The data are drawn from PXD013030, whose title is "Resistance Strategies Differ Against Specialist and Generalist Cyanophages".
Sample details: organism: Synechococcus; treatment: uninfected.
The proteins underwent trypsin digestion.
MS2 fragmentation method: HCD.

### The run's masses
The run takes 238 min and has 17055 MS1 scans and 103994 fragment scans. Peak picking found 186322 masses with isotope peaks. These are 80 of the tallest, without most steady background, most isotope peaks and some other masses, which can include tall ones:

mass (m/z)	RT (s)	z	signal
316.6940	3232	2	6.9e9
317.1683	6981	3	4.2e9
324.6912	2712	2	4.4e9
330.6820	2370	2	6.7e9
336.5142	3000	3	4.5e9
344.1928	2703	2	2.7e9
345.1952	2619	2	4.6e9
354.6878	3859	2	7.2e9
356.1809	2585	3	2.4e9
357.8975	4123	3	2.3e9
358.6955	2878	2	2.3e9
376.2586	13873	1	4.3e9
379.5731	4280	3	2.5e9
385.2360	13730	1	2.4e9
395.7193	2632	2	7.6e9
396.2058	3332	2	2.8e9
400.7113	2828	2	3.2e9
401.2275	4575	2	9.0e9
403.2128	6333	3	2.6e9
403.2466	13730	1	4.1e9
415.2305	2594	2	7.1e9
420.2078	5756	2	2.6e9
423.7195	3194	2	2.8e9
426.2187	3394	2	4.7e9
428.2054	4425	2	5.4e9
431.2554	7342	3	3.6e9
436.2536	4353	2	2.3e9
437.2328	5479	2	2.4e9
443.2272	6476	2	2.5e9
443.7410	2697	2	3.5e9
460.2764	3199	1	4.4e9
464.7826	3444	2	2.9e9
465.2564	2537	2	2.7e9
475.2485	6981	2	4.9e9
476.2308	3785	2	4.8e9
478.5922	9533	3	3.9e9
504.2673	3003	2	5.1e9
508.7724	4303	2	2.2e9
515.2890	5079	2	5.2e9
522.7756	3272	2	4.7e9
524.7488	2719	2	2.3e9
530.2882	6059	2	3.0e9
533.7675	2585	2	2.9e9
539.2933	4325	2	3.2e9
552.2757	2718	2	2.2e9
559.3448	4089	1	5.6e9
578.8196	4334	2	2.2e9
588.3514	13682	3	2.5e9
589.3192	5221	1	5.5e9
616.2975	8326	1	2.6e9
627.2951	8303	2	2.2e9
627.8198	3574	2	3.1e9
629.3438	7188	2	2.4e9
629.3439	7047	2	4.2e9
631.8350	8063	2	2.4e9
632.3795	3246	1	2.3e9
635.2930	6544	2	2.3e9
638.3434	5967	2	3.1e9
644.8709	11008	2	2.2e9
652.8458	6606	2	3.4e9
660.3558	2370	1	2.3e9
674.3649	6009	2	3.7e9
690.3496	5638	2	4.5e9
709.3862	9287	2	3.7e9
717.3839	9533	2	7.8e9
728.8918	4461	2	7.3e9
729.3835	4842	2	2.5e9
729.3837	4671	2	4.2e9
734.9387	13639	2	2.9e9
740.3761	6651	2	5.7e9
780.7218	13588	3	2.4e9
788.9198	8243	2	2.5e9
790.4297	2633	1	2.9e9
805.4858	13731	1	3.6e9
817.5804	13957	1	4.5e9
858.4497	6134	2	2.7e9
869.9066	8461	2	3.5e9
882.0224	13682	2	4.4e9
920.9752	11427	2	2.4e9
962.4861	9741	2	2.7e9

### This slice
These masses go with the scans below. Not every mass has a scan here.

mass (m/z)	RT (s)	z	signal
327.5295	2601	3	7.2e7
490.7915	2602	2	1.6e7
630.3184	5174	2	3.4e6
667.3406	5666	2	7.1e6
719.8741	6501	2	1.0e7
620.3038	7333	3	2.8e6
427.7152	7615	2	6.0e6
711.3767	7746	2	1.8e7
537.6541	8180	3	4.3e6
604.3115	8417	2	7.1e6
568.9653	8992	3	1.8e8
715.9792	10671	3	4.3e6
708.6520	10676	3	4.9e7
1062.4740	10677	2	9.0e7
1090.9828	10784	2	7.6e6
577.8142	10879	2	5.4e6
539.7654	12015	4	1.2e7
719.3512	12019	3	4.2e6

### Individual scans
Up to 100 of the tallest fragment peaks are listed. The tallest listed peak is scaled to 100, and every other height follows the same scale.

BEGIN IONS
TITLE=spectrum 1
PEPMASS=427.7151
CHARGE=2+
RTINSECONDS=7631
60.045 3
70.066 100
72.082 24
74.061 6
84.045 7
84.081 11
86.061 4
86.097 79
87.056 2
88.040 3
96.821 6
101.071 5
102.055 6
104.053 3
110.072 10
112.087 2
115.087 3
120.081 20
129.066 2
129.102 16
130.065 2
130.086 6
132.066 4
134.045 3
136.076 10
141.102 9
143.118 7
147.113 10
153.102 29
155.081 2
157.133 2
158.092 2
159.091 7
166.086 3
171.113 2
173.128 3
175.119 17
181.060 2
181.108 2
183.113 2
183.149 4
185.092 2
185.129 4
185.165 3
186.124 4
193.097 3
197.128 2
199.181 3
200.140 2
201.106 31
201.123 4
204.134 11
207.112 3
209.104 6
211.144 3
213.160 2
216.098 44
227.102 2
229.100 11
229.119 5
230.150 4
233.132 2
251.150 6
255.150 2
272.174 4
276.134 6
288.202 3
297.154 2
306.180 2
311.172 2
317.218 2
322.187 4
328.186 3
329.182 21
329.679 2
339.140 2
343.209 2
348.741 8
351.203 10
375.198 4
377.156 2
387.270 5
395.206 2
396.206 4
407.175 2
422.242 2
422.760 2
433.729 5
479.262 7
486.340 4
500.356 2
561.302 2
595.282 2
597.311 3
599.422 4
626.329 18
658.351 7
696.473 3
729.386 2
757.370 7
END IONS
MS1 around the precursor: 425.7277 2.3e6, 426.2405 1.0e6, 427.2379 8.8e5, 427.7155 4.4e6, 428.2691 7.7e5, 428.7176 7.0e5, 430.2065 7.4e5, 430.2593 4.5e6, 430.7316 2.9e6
Peptide: PMFGAFGK
Confidence: confident, 98%
Alternatives: nothing close
Fragment annotation:
70.066: imm. P
84.081: imm. K-NH3
104.053: imm. M
120.081: imm. F
129.102: y1-H2O
130.086: y1-NH3
147.113: y1
186.124: y2-H2O
201.106: a2
204.134: y2
229.100: b2
276.134: int. FGA
351.203: y3
407.175: int. MFGA
422.242: y4
479.262: y5
626.329: y6
757.370: y7

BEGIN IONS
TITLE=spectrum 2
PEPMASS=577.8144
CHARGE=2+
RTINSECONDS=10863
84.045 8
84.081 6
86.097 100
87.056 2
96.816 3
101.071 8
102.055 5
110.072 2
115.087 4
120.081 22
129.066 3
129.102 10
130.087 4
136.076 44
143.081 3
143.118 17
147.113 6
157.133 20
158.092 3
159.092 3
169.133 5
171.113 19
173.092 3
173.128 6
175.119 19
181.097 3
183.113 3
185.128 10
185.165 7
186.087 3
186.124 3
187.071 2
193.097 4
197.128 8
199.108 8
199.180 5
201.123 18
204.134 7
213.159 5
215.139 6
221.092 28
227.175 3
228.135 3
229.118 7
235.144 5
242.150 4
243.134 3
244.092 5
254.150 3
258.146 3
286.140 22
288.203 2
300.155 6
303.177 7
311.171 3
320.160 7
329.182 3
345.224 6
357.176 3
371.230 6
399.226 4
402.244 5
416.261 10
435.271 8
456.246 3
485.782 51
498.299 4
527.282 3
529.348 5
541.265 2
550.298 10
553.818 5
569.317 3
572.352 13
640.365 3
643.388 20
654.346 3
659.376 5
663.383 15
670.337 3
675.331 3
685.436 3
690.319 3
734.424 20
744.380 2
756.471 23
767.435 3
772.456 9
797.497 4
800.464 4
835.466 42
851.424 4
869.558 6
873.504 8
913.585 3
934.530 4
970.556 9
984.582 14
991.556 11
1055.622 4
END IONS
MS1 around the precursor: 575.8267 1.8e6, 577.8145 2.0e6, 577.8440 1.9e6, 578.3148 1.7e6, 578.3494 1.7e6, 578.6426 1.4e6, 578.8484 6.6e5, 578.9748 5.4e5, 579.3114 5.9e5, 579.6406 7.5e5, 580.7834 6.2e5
Peptide: YGVTAIDLFR
Confidence: confident, 99%
Alternatives: nothing close
Fragment annotation:
86.097: imm. L/I
120.081: imm. F
136.076: imm. Y
158.092: y1-NH3
175.119: y1
193.097: a2
221.092: b2
258.146: int. GVT
300.155: int. AID
320.160: b3
329.182: int. GVTA
435.271: y3
550.298: y4
663.383: y5
734.424: y6
835.466: y7
934.530: y8
991.556: y9

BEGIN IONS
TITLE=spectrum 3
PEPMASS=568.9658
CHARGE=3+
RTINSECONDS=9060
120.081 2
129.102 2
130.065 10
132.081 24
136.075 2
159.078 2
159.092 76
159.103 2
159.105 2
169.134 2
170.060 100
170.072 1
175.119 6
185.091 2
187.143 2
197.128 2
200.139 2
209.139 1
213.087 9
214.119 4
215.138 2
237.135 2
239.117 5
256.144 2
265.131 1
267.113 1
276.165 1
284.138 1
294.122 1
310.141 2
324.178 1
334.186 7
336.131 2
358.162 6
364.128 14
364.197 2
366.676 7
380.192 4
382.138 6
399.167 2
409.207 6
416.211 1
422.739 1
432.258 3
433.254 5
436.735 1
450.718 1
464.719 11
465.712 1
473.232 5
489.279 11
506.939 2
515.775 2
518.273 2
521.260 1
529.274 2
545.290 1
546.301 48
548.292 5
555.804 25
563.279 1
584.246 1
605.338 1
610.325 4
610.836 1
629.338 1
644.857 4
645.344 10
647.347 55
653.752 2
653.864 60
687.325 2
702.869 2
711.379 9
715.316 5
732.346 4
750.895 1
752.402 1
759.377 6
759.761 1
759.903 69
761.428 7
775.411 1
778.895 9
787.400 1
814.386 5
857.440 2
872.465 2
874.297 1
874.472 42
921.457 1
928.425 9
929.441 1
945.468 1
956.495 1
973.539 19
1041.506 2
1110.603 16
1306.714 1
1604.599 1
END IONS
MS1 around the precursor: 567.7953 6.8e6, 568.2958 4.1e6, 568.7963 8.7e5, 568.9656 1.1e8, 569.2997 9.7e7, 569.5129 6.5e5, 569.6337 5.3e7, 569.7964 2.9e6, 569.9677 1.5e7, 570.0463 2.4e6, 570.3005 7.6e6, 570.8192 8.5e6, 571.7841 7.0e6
Peptide: WPDPVHVNITGGGVTR
Confidence: confident, 99%
Alternatives: nothing close
Fragment annotation:
159.078: int. TG
159.092: imm. W
169.134: int. PV-CO
175.119: y1
185.091: int. PD-CO
187.143: int. IT-CO
197.128: int. PV
209.139: int. VH-CO
213.087: int. PD
214.119: int. VN
215.138: int. IT
237.135: int. VH
256.144: a2
276.165: y2
284.138: b2
310.141: int. PDP
324.178: y7^2
334.186: int. PVH
366.676: b6^2
399.167: b3
409.207: int. PDPV
416.211: b7^2
432.258: y4
433.254: int. PVHV
464.719: b8-NH3^2
473.232: b8^2
489.279: y5
506.939: y15^3
521.260: b9-NH3^2
529.274: y6-NH3
546.301: y6
555.804: y11^2
605.338: y12^2
629.338: y7-H2O
644.857: y13-H2O^2
645.344: y13-NH3^2
647.347: y7
653.864: y13^2
702.869: y14-NH3^2
711.379: y14^2
732.346: b6
750.895: y15-H2O^2
759.903: y15^2
857.440: y9-NH3
874.472: y9
928.425: b8-NH3
973.539: y10
1041.506: b9-NH3
1110.603: y11
1306.714: y13

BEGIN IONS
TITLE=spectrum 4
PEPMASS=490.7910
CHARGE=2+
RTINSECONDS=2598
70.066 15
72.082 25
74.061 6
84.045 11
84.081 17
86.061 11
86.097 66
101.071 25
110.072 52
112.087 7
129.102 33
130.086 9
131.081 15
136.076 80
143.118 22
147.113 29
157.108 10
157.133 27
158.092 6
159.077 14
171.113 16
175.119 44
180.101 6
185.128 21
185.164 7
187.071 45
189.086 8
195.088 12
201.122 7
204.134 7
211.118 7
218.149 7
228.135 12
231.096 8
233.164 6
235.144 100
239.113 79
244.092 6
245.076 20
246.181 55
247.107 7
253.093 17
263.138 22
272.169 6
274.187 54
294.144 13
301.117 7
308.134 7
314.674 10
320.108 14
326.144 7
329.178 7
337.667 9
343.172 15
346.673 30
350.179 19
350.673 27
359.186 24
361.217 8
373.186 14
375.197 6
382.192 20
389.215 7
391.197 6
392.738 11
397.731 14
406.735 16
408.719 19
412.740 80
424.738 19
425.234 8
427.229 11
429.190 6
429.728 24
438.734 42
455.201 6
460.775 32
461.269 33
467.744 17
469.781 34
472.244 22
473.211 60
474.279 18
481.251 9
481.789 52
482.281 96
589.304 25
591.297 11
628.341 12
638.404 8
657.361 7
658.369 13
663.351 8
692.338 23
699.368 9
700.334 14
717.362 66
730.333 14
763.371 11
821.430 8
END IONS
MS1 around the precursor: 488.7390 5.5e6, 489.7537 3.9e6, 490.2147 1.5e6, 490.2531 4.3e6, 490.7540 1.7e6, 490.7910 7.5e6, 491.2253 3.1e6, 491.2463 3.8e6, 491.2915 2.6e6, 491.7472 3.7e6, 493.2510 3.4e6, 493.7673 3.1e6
Peptide: RGEPLRPR
Confidence: probable, 85%
Alternatives: nothing close
Fragment annotation:
70.066: imm. P
84.045: imm. E-H2O
86.097: imm. L/I
112.087: imm. R-NH3
157.108: y1-H2O
158.092: y1-NH3
175.119: y1
272.169: y2
326.144: b3-NH3
343.172: b3
412.740: y7^2
481.789: p-H2O^2
482.281: p-NH3^2
638.404: y5

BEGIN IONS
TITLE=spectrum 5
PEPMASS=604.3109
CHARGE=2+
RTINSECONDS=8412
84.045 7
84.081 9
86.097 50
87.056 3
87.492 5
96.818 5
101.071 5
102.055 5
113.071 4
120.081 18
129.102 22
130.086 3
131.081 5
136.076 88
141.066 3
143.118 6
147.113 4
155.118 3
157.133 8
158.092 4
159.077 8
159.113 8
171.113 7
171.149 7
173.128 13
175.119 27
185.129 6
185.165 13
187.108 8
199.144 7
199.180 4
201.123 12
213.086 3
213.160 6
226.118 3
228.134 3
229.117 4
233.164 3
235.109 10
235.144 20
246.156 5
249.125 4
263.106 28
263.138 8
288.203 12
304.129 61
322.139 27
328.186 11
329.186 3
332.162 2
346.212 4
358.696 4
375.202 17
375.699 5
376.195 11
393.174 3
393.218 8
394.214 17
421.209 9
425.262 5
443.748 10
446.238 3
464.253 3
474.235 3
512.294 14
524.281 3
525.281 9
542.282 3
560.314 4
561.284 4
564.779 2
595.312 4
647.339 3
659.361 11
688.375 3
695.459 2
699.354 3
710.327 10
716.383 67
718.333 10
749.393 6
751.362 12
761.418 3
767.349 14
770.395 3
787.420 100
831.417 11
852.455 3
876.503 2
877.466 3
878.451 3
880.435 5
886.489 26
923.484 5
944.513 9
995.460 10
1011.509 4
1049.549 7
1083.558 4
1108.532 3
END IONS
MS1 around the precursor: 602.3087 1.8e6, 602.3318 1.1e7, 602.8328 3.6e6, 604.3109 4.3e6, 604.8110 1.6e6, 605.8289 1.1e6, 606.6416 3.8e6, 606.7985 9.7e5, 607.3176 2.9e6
Peptide: VLDLGPMYSGR
Confidence: confident, 99%
Alternatives: nothing close
Fragment annotation:
86.097: imm. L/I
136.076: imm. Y
158.092: y1-NH3
175.119: y1
185.165: a2
213.160: b2
328.186: b3
710.327: y6
767.349: y7
880.435: y8
995.460: y9

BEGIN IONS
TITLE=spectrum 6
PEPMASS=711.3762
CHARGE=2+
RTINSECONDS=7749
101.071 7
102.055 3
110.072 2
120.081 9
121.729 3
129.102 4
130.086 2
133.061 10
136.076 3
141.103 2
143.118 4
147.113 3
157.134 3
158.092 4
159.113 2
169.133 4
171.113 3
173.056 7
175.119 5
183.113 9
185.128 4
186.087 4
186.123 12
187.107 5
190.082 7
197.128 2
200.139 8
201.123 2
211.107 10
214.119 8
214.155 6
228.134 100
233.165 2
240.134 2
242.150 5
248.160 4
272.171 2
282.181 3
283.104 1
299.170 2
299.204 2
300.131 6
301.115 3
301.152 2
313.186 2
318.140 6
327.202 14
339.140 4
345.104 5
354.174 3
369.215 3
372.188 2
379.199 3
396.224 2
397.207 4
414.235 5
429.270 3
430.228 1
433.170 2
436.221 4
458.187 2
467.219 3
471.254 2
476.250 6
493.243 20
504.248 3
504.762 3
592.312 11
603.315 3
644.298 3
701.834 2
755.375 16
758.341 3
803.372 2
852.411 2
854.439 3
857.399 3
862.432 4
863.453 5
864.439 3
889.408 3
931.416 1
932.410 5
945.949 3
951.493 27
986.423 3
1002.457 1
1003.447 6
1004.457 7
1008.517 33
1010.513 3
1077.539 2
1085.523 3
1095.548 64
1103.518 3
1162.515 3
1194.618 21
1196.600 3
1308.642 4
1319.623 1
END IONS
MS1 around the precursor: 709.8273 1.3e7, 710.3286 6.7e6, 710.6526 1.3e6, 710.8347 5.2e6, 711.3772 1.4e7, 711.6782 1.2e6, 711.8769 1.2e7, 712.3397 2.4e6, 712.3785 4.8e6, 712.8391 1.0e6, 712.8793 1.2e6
Peptide: INVSGPVYVGGMTK
Confidence: confident, 99%
Alternatives: nothing close
Fragment annotation:
129.102: y1-H2O
130.086: y1-NH3
136.076: imm. Y
147.113: y1
159.113: int. VS-CO
169.133: int. PV-CO
186.123: int. NV-CO
187.107: int. VS
197.128: int. PV
200.139: a2
211.107: b2-NH3
214.119: int. NV
228.134: b2
248.160: y2
299.204: a3
301.152: int. NVS
327.202: b3
379.199: y3
396.224: b4-H2O
397.207: b4-NH3
414.235: b4
436.221: y4
471.254: b5
476.250: y9^2
493.243: y5
504.762: y10^2
592.312: y6
755.375: y7
854.439: y8
951.493: y9
1008.517: y10
1077.539: y11-H2O
1095.548: y11
1194.618: y12

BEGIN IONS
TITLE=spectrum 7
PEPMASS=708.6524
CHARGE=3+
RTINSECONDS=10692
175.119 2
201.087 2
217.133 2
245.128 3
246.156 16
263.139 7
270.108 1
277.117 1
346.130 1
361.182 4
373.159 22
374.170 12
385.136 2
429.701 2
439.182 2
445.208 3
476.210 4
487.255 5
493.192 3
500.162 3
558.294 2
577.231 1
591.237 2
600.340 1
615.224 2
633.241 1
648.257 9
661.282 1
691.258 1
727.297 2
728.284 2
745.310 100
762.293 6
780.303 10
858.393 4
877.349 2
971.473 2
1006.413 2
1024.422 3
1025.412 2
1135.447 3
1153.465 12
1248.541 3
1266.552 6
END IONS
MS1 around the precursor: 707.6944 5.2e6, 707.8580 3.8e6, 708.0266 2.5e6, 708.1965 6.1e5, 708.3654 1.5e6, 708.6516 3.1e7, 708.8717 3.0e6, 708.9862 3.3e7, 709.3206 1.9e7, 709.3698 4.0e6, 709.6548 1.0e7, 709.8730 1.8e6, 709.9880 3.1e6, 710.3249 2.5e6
Peptide: FSEESEAPFELIPGDDDAR
Confidence: confident, 99%
Alternatives: nothing close
Fragment annotation:
175.119: y1
201.087: int. EA
217.133: int. PF-CO
245.128: int. PF
246.156: y2
270.108: int. PGD
277.117: int. FE
361.182: y3
373.159: y7^2
374.170: int. PFE
385.136: int. PGDD
429.701: y8^2
445.208: int. EAPF
476.210: y4
487.255: int. PFEL
493.192: b4
500.162: int. PGDDD
591.237: y5
600.340: int. PFELI
648.257: y6
691.258: b6-H2O
727.297: y7-H2O
728.284: y7-NH3
745.310: y7
762.293: b7-H2O
780.303: b7
858.393: y8
877.349: b8
971.473: y9
1006.413: b9-H2O
1024.422: b9
1135.447: b10-H2O
1153.465: b10
1248.541: b11-H2O
1266.552: b11

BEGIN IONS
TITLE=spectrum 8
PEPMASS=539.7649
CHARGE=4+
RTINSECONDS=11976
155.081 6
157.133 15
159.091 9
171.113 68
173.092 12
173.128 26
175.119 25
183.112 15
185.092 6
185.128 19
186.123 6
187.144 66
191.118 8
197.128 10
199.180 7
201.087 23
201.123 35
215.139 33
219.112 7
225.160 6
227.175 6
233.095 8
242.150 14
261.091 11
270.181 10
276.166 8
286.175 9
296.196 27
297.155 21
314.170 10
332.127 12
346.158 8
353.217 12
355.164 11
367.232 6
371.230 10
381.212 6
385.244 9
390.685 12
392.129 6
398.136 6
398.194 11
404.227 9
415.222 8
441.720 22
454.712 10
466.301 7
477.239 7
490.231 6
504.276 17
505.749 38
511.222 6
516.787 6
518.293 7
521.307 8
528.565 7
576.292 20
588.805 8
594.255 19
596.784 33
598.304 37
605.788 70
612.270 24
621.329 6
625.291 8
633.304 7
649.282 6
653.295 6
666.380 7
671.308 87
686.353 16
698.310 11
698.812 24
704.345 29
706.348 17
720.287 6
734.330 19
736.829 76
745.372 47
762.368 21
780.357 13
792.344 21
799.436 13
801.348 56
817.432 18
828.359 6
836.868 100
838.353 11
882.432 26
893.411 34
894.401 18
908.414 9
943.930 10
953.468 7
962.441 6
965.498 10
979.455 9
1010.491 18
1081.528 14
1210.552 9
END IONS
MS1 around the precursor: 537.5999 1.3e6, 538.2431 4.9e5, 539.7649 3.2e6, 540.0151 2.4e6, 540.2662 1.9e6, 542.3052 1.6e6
Peptide: AVVTLAEMMEAGAHFGHQTR
Confidence: confident, 99%
Alternatives: nothing close
Fragment annotation:
157.133: int. LA-CO
171.113: b2
173.092: int. AE-CO
173.128: int. VT-CO
175.119: y1
183.112: int. VT-H2O
185.128: int. LA
187.144: int. TL-CO
197.128: int. TL-H2O
201.087: int. AE
201.123: int. VT
215.139: int. TL
233.095: int. EM-CO
261.091: int. EM
270.181: b3
276.166: y2
286.175: int. TLA
314.170: int. LAE
332.127: int. AEM
353.217: b4-H2O
371.230: b4
385.244: int. VTLA
392.129: int. EMM
404.227: y3
415.222: int. TLAE
441.720: y7^2
466.301: b5-H2O
477.239: y8^2
505.749: y9^2
596.784: y11-H2O^2
598.304: y5
605.788: y11^2
666.380: b7-H2O
671.308: y12^2
736.829: y13^2
745.372: y6
792.344: y14-H2O^2
801.348: y14^2
828.359: y15-NH3^2
836.868: y15^2
882.432: y7
893.411: y16^2
943.930: y17^2
953.468: y8
1010.491: y9
1081.528: y10

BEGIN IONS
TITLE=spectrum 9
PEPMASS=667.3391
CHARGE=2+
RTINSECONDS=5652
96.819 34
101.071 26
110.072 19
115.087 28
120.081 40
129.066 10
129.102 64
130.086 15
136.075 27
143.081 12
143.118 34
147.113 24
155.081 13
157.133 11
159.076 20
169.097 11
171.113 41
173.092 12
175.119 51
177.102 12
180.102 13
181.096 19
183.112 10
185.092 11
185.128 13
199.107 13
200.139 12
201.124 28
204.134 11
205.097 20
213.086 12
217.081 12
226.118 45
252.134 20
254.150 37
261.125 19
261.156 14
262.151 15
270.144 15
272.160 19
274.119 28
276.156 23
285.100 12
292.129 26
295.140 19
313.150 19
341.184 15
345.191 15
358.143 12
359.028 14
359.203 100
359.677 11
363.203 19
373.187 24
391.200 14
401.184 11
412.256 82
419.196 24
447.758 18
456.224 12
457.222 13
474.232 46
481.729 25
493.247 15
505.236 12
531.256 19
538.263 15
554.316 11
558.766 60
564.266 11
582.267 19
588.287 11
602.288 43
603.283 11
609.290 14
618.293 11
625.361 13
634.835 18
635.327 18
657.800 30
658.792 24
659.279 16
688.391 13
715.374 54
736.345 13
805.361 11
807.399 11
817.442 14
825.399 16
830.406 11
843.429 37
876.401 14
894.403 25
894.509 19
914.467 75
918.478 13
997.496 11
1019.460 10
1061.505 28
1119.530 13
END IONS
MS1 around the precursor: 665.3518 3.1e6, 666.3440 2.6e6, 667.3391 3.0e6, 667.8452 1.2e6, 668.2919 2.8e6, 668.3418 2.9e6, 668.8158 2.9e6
Peptide: ASLM[Oxidation]AQLQDPSR at M+1
Confidence: probable, 90%
Alternatives: nothing close
Fragment annotation:
101.071: imm. Q
159.076: b2
175.119: y1
254.150: b3-H2O
262.151: y2
272.160: b3
359.203: y3
391.200: a4
401.184: b4-H2O
419.196: b4
456.224: y4-H2O
474.232: y4
531.256: y9^2
602.288: y5
618.293: b6
634.835: p-CH4SO^2
715.374: y6
843.429: y7
914.467: y8
1061.505: y9

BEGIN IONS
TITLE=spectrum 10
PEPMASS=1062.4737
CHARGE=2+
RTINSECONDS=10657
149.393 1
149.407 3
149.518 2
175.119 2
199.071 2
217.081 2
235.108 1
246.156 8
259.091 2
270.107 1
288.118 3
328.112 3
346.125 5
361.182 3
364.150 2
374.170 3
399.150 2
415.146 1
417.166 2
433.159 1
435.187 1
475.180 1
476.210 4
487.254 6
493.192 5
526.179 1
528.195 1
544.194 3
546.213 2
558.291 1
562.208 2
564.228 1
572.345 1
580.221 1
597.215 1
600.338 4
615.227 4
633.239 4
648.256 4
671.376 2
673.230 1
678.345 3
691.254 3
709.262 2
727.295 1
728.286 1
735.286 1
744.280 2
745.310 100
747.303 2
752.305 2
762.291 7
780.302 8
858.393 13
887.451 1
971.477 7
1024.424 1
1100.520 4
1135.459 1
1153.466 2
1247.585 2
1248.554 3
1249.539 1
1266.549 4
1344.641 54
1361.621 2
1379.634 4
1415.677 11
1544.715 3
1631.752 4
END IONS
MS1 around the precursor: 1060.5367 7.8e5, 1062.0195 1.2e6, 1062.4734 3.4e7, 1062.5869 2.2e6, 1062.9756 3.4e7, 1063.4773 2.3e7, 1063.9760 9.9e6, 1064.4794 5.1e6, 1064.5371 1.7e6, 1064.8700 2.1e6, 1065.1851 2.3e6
Same neutral mass as scan 7, at another charge. Shared peaks include scan 7's y1, y2, y3, y4, y6, y7, y8 and y9.
Peptide: FSEESEAPFELIPGDDDAR
Confidence: confident, 99%
Alternatives: nothing close
Fragment annotation:
175.119: y1
199.071: int. SE-H2O
217.081: int. SE
235.108: b2
246.156: y2
259.091: int. EE
270.107: int. PGD
288.118: int. SEA
328.112: int. SEE-H2O
346.125: int. SEE
361.182: y3
364.150: b3
374.170: int. PFE
433.159: int. SEES
475.180: b4-H2O
476.210: y4
487.254: int. PFEL
493.192: b4
562.208: b5-H2O
580.221: b5
600.338: int. PFELI
648.256: y6
691.254: b6-H2O
709.262: b6
727.295: y7-H2O
728.286: y7-NH3
745.310: y7
752.305: a7
762.291: b7-H2O
780.302: b7
858.393: y8
971.477: y9
1024.424: b9
1100.520: y10
1135.459: b10-H2O
1153.466: b10
1247.585: y11
1266.549: b11
1344.641: y12
1361.621: b12-H2O
1379.634: b12
1415.677: y13
1544.715: y14
1631.752: y15

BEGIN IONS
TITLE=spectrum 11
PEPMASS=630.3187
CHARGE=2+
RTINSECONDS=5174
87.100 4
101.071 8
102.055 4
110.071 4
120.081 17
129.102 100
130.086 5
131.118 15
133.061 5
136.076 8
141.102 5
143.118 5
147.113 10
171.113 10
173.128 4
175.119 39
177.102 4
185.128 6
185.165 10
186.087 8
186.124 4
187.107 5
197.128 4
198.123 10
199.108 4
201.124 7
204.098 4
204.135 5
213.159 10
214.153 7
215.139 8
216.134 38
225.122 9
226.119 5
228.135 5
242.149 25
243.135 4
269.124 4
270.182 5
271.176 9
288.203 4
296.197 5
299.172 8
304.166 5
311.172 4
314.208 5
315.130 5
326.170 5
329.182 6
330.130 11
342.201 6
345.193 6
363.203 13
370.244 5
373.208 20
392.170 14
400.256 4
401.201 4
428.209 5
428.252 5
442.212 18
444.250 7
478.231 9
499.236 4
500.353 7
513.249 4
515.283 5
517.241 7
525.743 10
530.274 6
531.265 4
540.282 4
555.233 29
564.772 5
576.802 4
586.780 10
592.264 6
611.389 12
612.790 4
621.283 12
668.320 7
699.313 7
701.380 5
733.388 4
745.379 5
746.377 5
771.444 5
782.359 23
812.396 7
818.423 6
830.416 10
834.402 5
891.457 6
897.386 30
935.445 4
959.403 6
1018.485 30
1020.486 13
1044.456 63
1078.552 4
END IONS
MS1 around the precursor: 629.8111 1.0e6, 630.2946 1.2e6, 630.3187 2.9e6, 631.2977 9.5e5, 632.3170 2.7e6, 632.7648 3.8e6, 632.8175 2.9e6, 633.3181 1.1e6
Peptide: LQGMESVAAPEK
Confidence: confident, 99%
Alternatives: nothing close
Fragment annotation:
101.071: imm. Q
102.055: imm. E
129.102: y1-H2O
130.086: y1-NH3
147.113: y1
214.153: a2
225.122: b2-NH3
242.149: b2
271.176: a3
299.172: b3
373.208: y3
444.250: y4
515.283: y5
564.772: y11-H2O^2
701.380: y7
830.416: y8
1018.485: y10

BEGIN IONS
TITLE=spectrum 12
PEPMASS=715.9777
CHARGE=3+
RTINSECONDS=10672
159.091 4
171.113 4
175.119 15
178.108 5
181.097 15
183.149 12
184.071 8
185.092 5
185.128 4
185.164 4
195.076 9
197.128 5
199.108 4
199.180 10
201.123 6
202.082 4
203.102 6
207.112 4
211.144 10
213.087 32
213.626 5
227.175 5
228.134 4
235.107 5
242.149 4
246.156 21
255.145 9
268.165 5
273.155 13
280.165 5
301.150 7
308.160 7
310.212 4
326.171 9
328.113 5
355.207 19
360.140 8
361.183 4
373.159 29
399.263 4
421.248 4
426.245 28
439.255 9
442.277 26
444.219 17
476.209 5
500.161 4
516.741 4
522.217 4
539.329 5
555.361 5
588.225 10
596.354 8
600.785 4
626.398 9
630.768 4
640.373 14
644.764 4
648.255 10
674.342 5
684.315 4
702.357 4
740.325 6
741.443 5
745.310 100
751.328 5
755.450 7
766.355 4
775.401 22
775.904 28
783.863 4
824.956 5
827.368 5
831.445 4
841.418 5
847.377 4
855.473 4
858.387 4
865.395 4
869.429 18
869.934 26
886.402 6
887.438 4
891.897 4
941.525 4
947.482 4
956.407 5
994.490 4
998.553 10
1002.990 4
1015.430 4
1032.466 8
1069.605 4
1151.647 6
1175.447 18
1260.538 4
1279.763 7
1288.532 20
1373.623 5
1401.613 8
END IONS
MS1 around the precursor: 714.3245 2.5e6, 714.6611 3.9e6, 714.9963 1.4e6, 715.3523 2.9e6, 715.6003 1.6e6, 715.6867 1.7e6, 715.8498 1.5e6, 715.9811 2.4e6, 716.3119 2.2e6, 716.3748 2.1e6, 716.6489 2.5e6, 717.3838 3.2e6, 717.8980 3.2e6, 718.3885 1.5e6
Relative to scan 7, the neutral mass is about 21.98 Da heavier. The peaks in common include scan 7's y1, y2, y3, y4, y6, y7, y7^2 and y8. Shifted by that mass: scan 7's b10 to 1175.447, b11 to 1288.532.
Peptide: FSEESEAPFELIPGDDDAR with a sodium ion in place of a proton (+21.982 Da) (unlocalised)
Confidence: probable, 90%
Alternatives: nothing close
Fragment annotation:
175.119: y1
181.097: y3^2
207.112: a2
235.107: b2
246.156: y2
268.165: int. IPG
361.183: y3
373.159: y7^2
476.209: y4
500.161: int. PGDDD
648.255: y6
745.310: y7
783.863: y14^2
827.368: y15^2
858.387: y8
891.897: y16^2
956.407: y17^2
1175.447: b10
1260.538: a11
1288.532: b11
1373.623: a12
1401.613: b12

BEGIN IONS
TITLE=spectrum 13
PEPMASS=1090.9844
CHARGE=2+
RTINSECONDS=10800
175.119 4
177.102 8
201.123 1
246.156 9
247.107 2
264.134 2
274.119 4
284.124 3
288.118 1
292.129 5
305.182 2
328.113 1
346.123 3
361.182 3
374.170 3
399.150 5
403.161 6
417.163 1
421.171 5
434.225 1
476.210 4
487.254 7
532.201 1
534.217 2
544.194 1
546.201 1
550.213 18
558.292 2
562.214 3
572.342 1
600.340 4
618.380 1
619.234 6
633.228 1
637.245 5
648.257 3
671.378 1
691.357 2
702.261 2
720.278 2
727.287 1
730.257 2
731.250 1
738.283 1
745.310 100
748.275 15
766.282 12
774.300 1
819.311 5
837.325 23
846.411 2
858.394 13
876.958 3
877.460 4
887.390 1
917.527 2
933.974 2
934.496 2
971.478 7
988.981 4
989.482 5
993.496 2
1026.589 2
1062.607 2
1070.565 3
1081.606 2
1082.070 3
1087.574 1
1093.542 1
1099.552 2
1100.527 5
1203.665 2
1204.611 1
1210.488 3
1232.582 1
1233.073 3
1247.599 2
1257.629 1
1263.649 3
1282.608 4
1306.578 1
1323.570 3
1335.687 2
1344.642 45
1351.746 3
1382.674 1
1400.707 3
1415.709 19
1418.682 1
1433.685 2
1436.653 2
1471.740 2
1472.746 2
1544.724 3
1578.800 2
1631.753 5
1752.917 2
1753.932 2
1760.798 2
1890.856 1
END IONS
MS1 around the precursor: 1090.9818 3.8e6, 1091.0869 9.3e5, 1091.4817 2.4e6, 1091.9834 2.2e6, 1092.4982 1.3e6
Against scan 7, this peptide measures about 57.02 Da heavier. The peaks in common include that scan's y1, y2, y3, y4, y6, y7, y8 and y9. Moved by the same mass: scan 7's b4 to 550.213, b7 to 837.325, b10 to 1210.488, b11 to 1323.570.
Peptide: [Carbamidomethyl]-FSEESEAPFELIPGDDDAR
Confidence: likely, 70%
Alternatives: nothing close
Fragment annotation:
175.119: y1
177.102: a1
246.156: y2
264.134: a2
274.119: b2-H2O
288.118: int. SEA
292.129: b2
328.113: int. SEE-H2O
346.123: int. SEE
361.182: y3
374.170: int. PFE
403.161: b3-H2O
417.163: int. ESEA
421.171: b3
476.210: y4
487.254: int. PFEL
532.201: b4-H2O
550.213: b4
600.340: int. PFELI
619.234: b5-H2O
637.245: b5
648.257: y6
745.310: y7
748.275: b6-H2O
766.282: b6
819.311: b7-H2O
837.325: b7
858.394: y8
971.478: y9
1100.527: y10
1210.488: b10
1247.599: y11
1323.570: b11
1344.642: y12
1436.653: b12
1544.724: y14
1631.753: y15
1760.798: y16

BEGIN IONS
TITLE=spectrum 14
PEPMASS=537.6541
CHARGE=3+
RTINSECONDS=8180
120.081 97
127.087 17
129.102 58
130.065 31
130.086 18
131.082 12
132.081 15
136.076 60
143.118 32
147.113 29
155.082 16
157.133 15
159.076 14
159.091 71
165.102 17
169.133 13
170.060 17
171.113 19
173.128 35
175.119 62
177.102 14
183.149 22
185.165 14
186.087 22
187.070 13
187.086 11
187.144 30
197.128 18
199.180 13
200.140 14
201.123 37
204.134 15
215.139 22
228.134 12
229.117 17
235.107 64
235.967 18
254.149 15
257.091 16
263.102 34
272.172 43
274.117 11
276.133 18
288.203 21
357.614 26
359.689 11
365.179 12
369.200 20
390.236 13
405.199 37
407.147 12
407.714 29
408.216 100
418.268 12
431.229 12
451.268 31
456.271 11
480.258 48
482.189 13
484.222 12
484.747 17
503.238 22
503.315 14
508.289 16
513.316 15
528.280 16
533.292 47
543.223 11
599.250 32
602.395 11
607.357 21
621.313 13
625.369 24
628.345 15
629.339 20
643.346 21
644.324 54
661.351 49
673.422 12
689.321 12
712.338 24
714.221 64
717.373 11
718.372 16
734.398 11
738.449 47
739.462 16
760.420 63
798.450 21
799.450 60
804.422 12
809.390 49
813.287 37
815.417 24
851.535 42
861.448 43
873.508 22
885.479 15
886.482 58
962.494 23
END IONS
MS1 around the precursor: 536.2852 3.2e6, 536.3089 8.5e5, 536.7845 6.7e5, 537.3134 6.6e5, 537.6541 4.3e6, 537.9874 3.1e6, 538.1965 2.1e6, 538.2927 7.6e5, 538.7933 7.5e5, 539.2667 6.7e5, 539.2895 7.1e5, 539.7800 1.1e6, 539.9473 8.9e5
Peptide: AKGPVATLLVQN[Deamidated]GTLK
Confidence: confident, 98%
Alternatives: nothing close
Fragment annotation:
120.081: b3-H2O^2
129.102: y1-H2O
130.086: y1-NH3
147.113: y1
200.140: b2
201.123: y4-NH3^2
254.149: b6-NH3^2
418.268: y4
533.292: y5
607.357: b7-H2O
625.369: b7
643.346: y6-H2O
644.324: y6-NH3
661.351: y6
738.449: b8
760.420: y7
851.535: b9
873.508: y8

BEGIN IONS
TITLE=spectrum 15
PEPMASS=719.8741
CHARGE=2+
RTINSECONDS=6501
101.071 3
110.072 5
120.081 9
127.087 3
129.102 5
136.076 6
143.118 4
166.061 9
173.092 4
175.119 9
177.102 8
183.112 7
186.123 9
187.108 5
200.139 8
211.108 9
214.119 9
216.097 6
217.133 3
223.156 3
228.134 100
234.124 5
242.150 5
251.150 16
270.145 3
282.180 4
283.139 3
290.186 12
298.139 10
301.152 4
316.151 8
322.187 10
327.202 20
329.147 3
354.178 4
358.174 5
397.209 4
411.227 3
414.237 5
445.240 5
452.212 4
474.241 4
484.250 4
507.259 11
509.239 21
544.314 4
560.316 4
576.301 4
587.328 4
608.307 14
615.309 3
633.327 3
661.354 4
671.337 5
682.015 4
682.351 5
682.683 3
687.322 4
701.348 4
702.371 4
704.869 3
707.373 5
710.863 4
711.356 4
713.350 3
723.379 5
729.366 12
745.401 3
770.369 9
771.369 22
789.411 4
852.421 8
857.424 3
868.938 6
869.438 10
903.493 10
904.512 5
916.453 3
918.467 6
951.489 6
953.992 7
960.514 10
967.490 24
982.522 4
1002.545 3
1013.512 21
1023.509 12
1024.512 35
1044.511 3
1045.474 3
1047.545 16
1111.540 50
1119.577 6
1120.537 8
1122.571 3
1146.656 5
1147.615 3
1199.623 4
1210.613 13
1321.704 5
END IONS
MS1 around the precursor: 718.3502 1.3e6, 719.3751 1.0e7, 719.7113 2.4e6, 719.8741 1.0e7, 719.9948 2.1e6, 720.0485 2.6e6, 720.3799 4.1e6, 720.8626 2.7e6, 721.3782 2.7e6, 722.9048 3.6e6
Peptide: INVSGPVYVGGM[Oxidation]TK at M+1
Confidence: confident, 99%
Alternatives: nothing close
Fragment annotation:
129.102: y1-H2O
136.076: imm. Y
186.123: int. NV-CO
187.108: int. VS
200.139: a2
211.108: b2-NH3
214.119: int. NV
228.134: b2
283.139: int. NVS-H2O
301.152: int. NVS
327.202: b3
358.174: int. NVSG
397.209: b4-NH3
414.237: b4
445.240: y5-CH4SO
452.212: y4
484.250: y9^2
509.239: y5
608.307: y6
707.373: y7-CH4SO
710.863: p-NH3^2
771.369: y7
852.421: y8-H2O
903.493: y9-CH4SO
960.514: y10-CH4SO
967.490: y9
1024.512: y10
1047.545: y11-CH4SO
1111.540: y11
1210.613: y12

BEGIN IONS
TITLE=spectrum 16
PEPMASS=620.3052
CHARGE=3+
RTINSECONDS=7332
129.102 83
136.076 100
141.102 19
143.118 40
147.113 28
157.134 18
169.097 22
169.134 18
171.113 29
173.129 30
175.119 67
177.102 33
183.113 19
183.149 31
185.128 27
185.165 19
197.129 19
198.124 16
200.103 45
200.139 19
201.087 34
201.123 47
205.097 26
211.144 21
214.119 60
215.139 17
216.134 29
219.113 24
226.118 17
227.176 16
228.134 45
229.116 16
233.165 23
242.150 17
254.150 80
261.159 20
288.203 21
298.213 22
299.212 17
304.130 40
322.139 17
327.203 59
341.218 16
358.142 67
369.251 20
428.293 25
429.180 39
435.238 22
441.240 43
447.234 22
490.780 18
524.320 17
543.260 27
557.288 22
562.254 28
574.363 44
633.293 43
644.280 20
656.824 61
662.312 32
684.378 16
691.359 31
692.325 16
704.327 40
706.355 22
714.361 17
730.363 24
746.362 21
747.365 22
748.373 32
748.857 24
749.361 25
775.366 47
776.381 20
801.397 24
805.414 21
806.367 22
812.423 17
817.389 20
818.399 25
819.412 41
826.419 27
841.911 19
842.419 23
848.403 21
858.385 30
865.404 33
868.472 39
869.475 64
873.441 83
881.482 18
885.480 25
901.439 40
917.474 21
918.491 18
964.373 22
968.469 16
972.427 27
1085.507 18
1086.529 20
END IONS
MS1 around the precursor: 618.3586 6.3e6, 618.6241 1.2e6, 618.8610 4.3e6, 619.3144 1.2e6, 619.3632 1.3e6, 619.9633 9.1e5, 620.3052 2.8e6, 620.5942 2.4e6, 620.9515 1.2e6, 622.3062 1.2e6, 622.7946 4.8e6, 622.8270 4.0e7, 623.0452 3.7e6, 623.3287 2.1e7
Peptide: EVM[Oxidation]AVAGVINC[Carbamidomethyl]HDIASR at M+1
Confidence: likely, 80%
Alternatives: nothing close
Fragment annotation:
175.119: y1
201.123: a2
229.116: b2
358.142: b3-H2O
429.180: b4-H2O
543.260: y9^2
656.824: y12^2
706.355: y13^2
858.385: y7
972.427: y8
1085.507: y9

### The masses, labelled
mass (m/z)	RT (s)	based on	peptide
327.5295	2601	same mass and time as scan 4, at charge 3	RGEPLRPR
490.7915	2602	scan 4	RGEPLRPR
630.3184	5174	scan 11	LQGMESVAAPEK
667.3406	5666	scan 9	ASLM[Oxidation]AQLQDPSR at M+1
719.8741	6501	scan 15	INVSGPVYVGGM[Oxidation]TK at M+1
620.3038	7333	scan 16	EVM[Oxidation]AVAGVINC[Carbamidomethyl]HDIASR at M+1 (uncertain)
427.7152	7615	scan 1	PMFGAFGK
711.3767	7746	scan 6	INVSGPVYVGGMTK
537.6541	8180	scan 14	AKGPVATLLVQN[Deamidated]GTLK
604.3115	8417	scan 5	VLDLGPMYSGR
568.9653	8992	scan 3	WPDPVHVNITGGGVTR
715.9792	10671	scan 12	FSEESEAPFELIPGDDDAR with a sodium ion in place of a proton (+21.982 Da) (unlocalised)
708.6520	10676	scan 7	FSEESEAPFELIPGDDDAR
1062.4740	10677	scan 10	FSEESEAPFELIPGDDDAR
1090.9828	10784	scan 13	[Carbamidomethyl]-FSEESEAPFELIPGDDDAR (uncertain)
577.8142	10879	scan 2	YGVTAIDLFR
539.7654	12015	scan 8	AVVTLAEMMEAGAHFGHQTR
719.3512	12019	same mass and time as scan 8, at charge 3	AVVTLAEMMEAGAHFGHQTR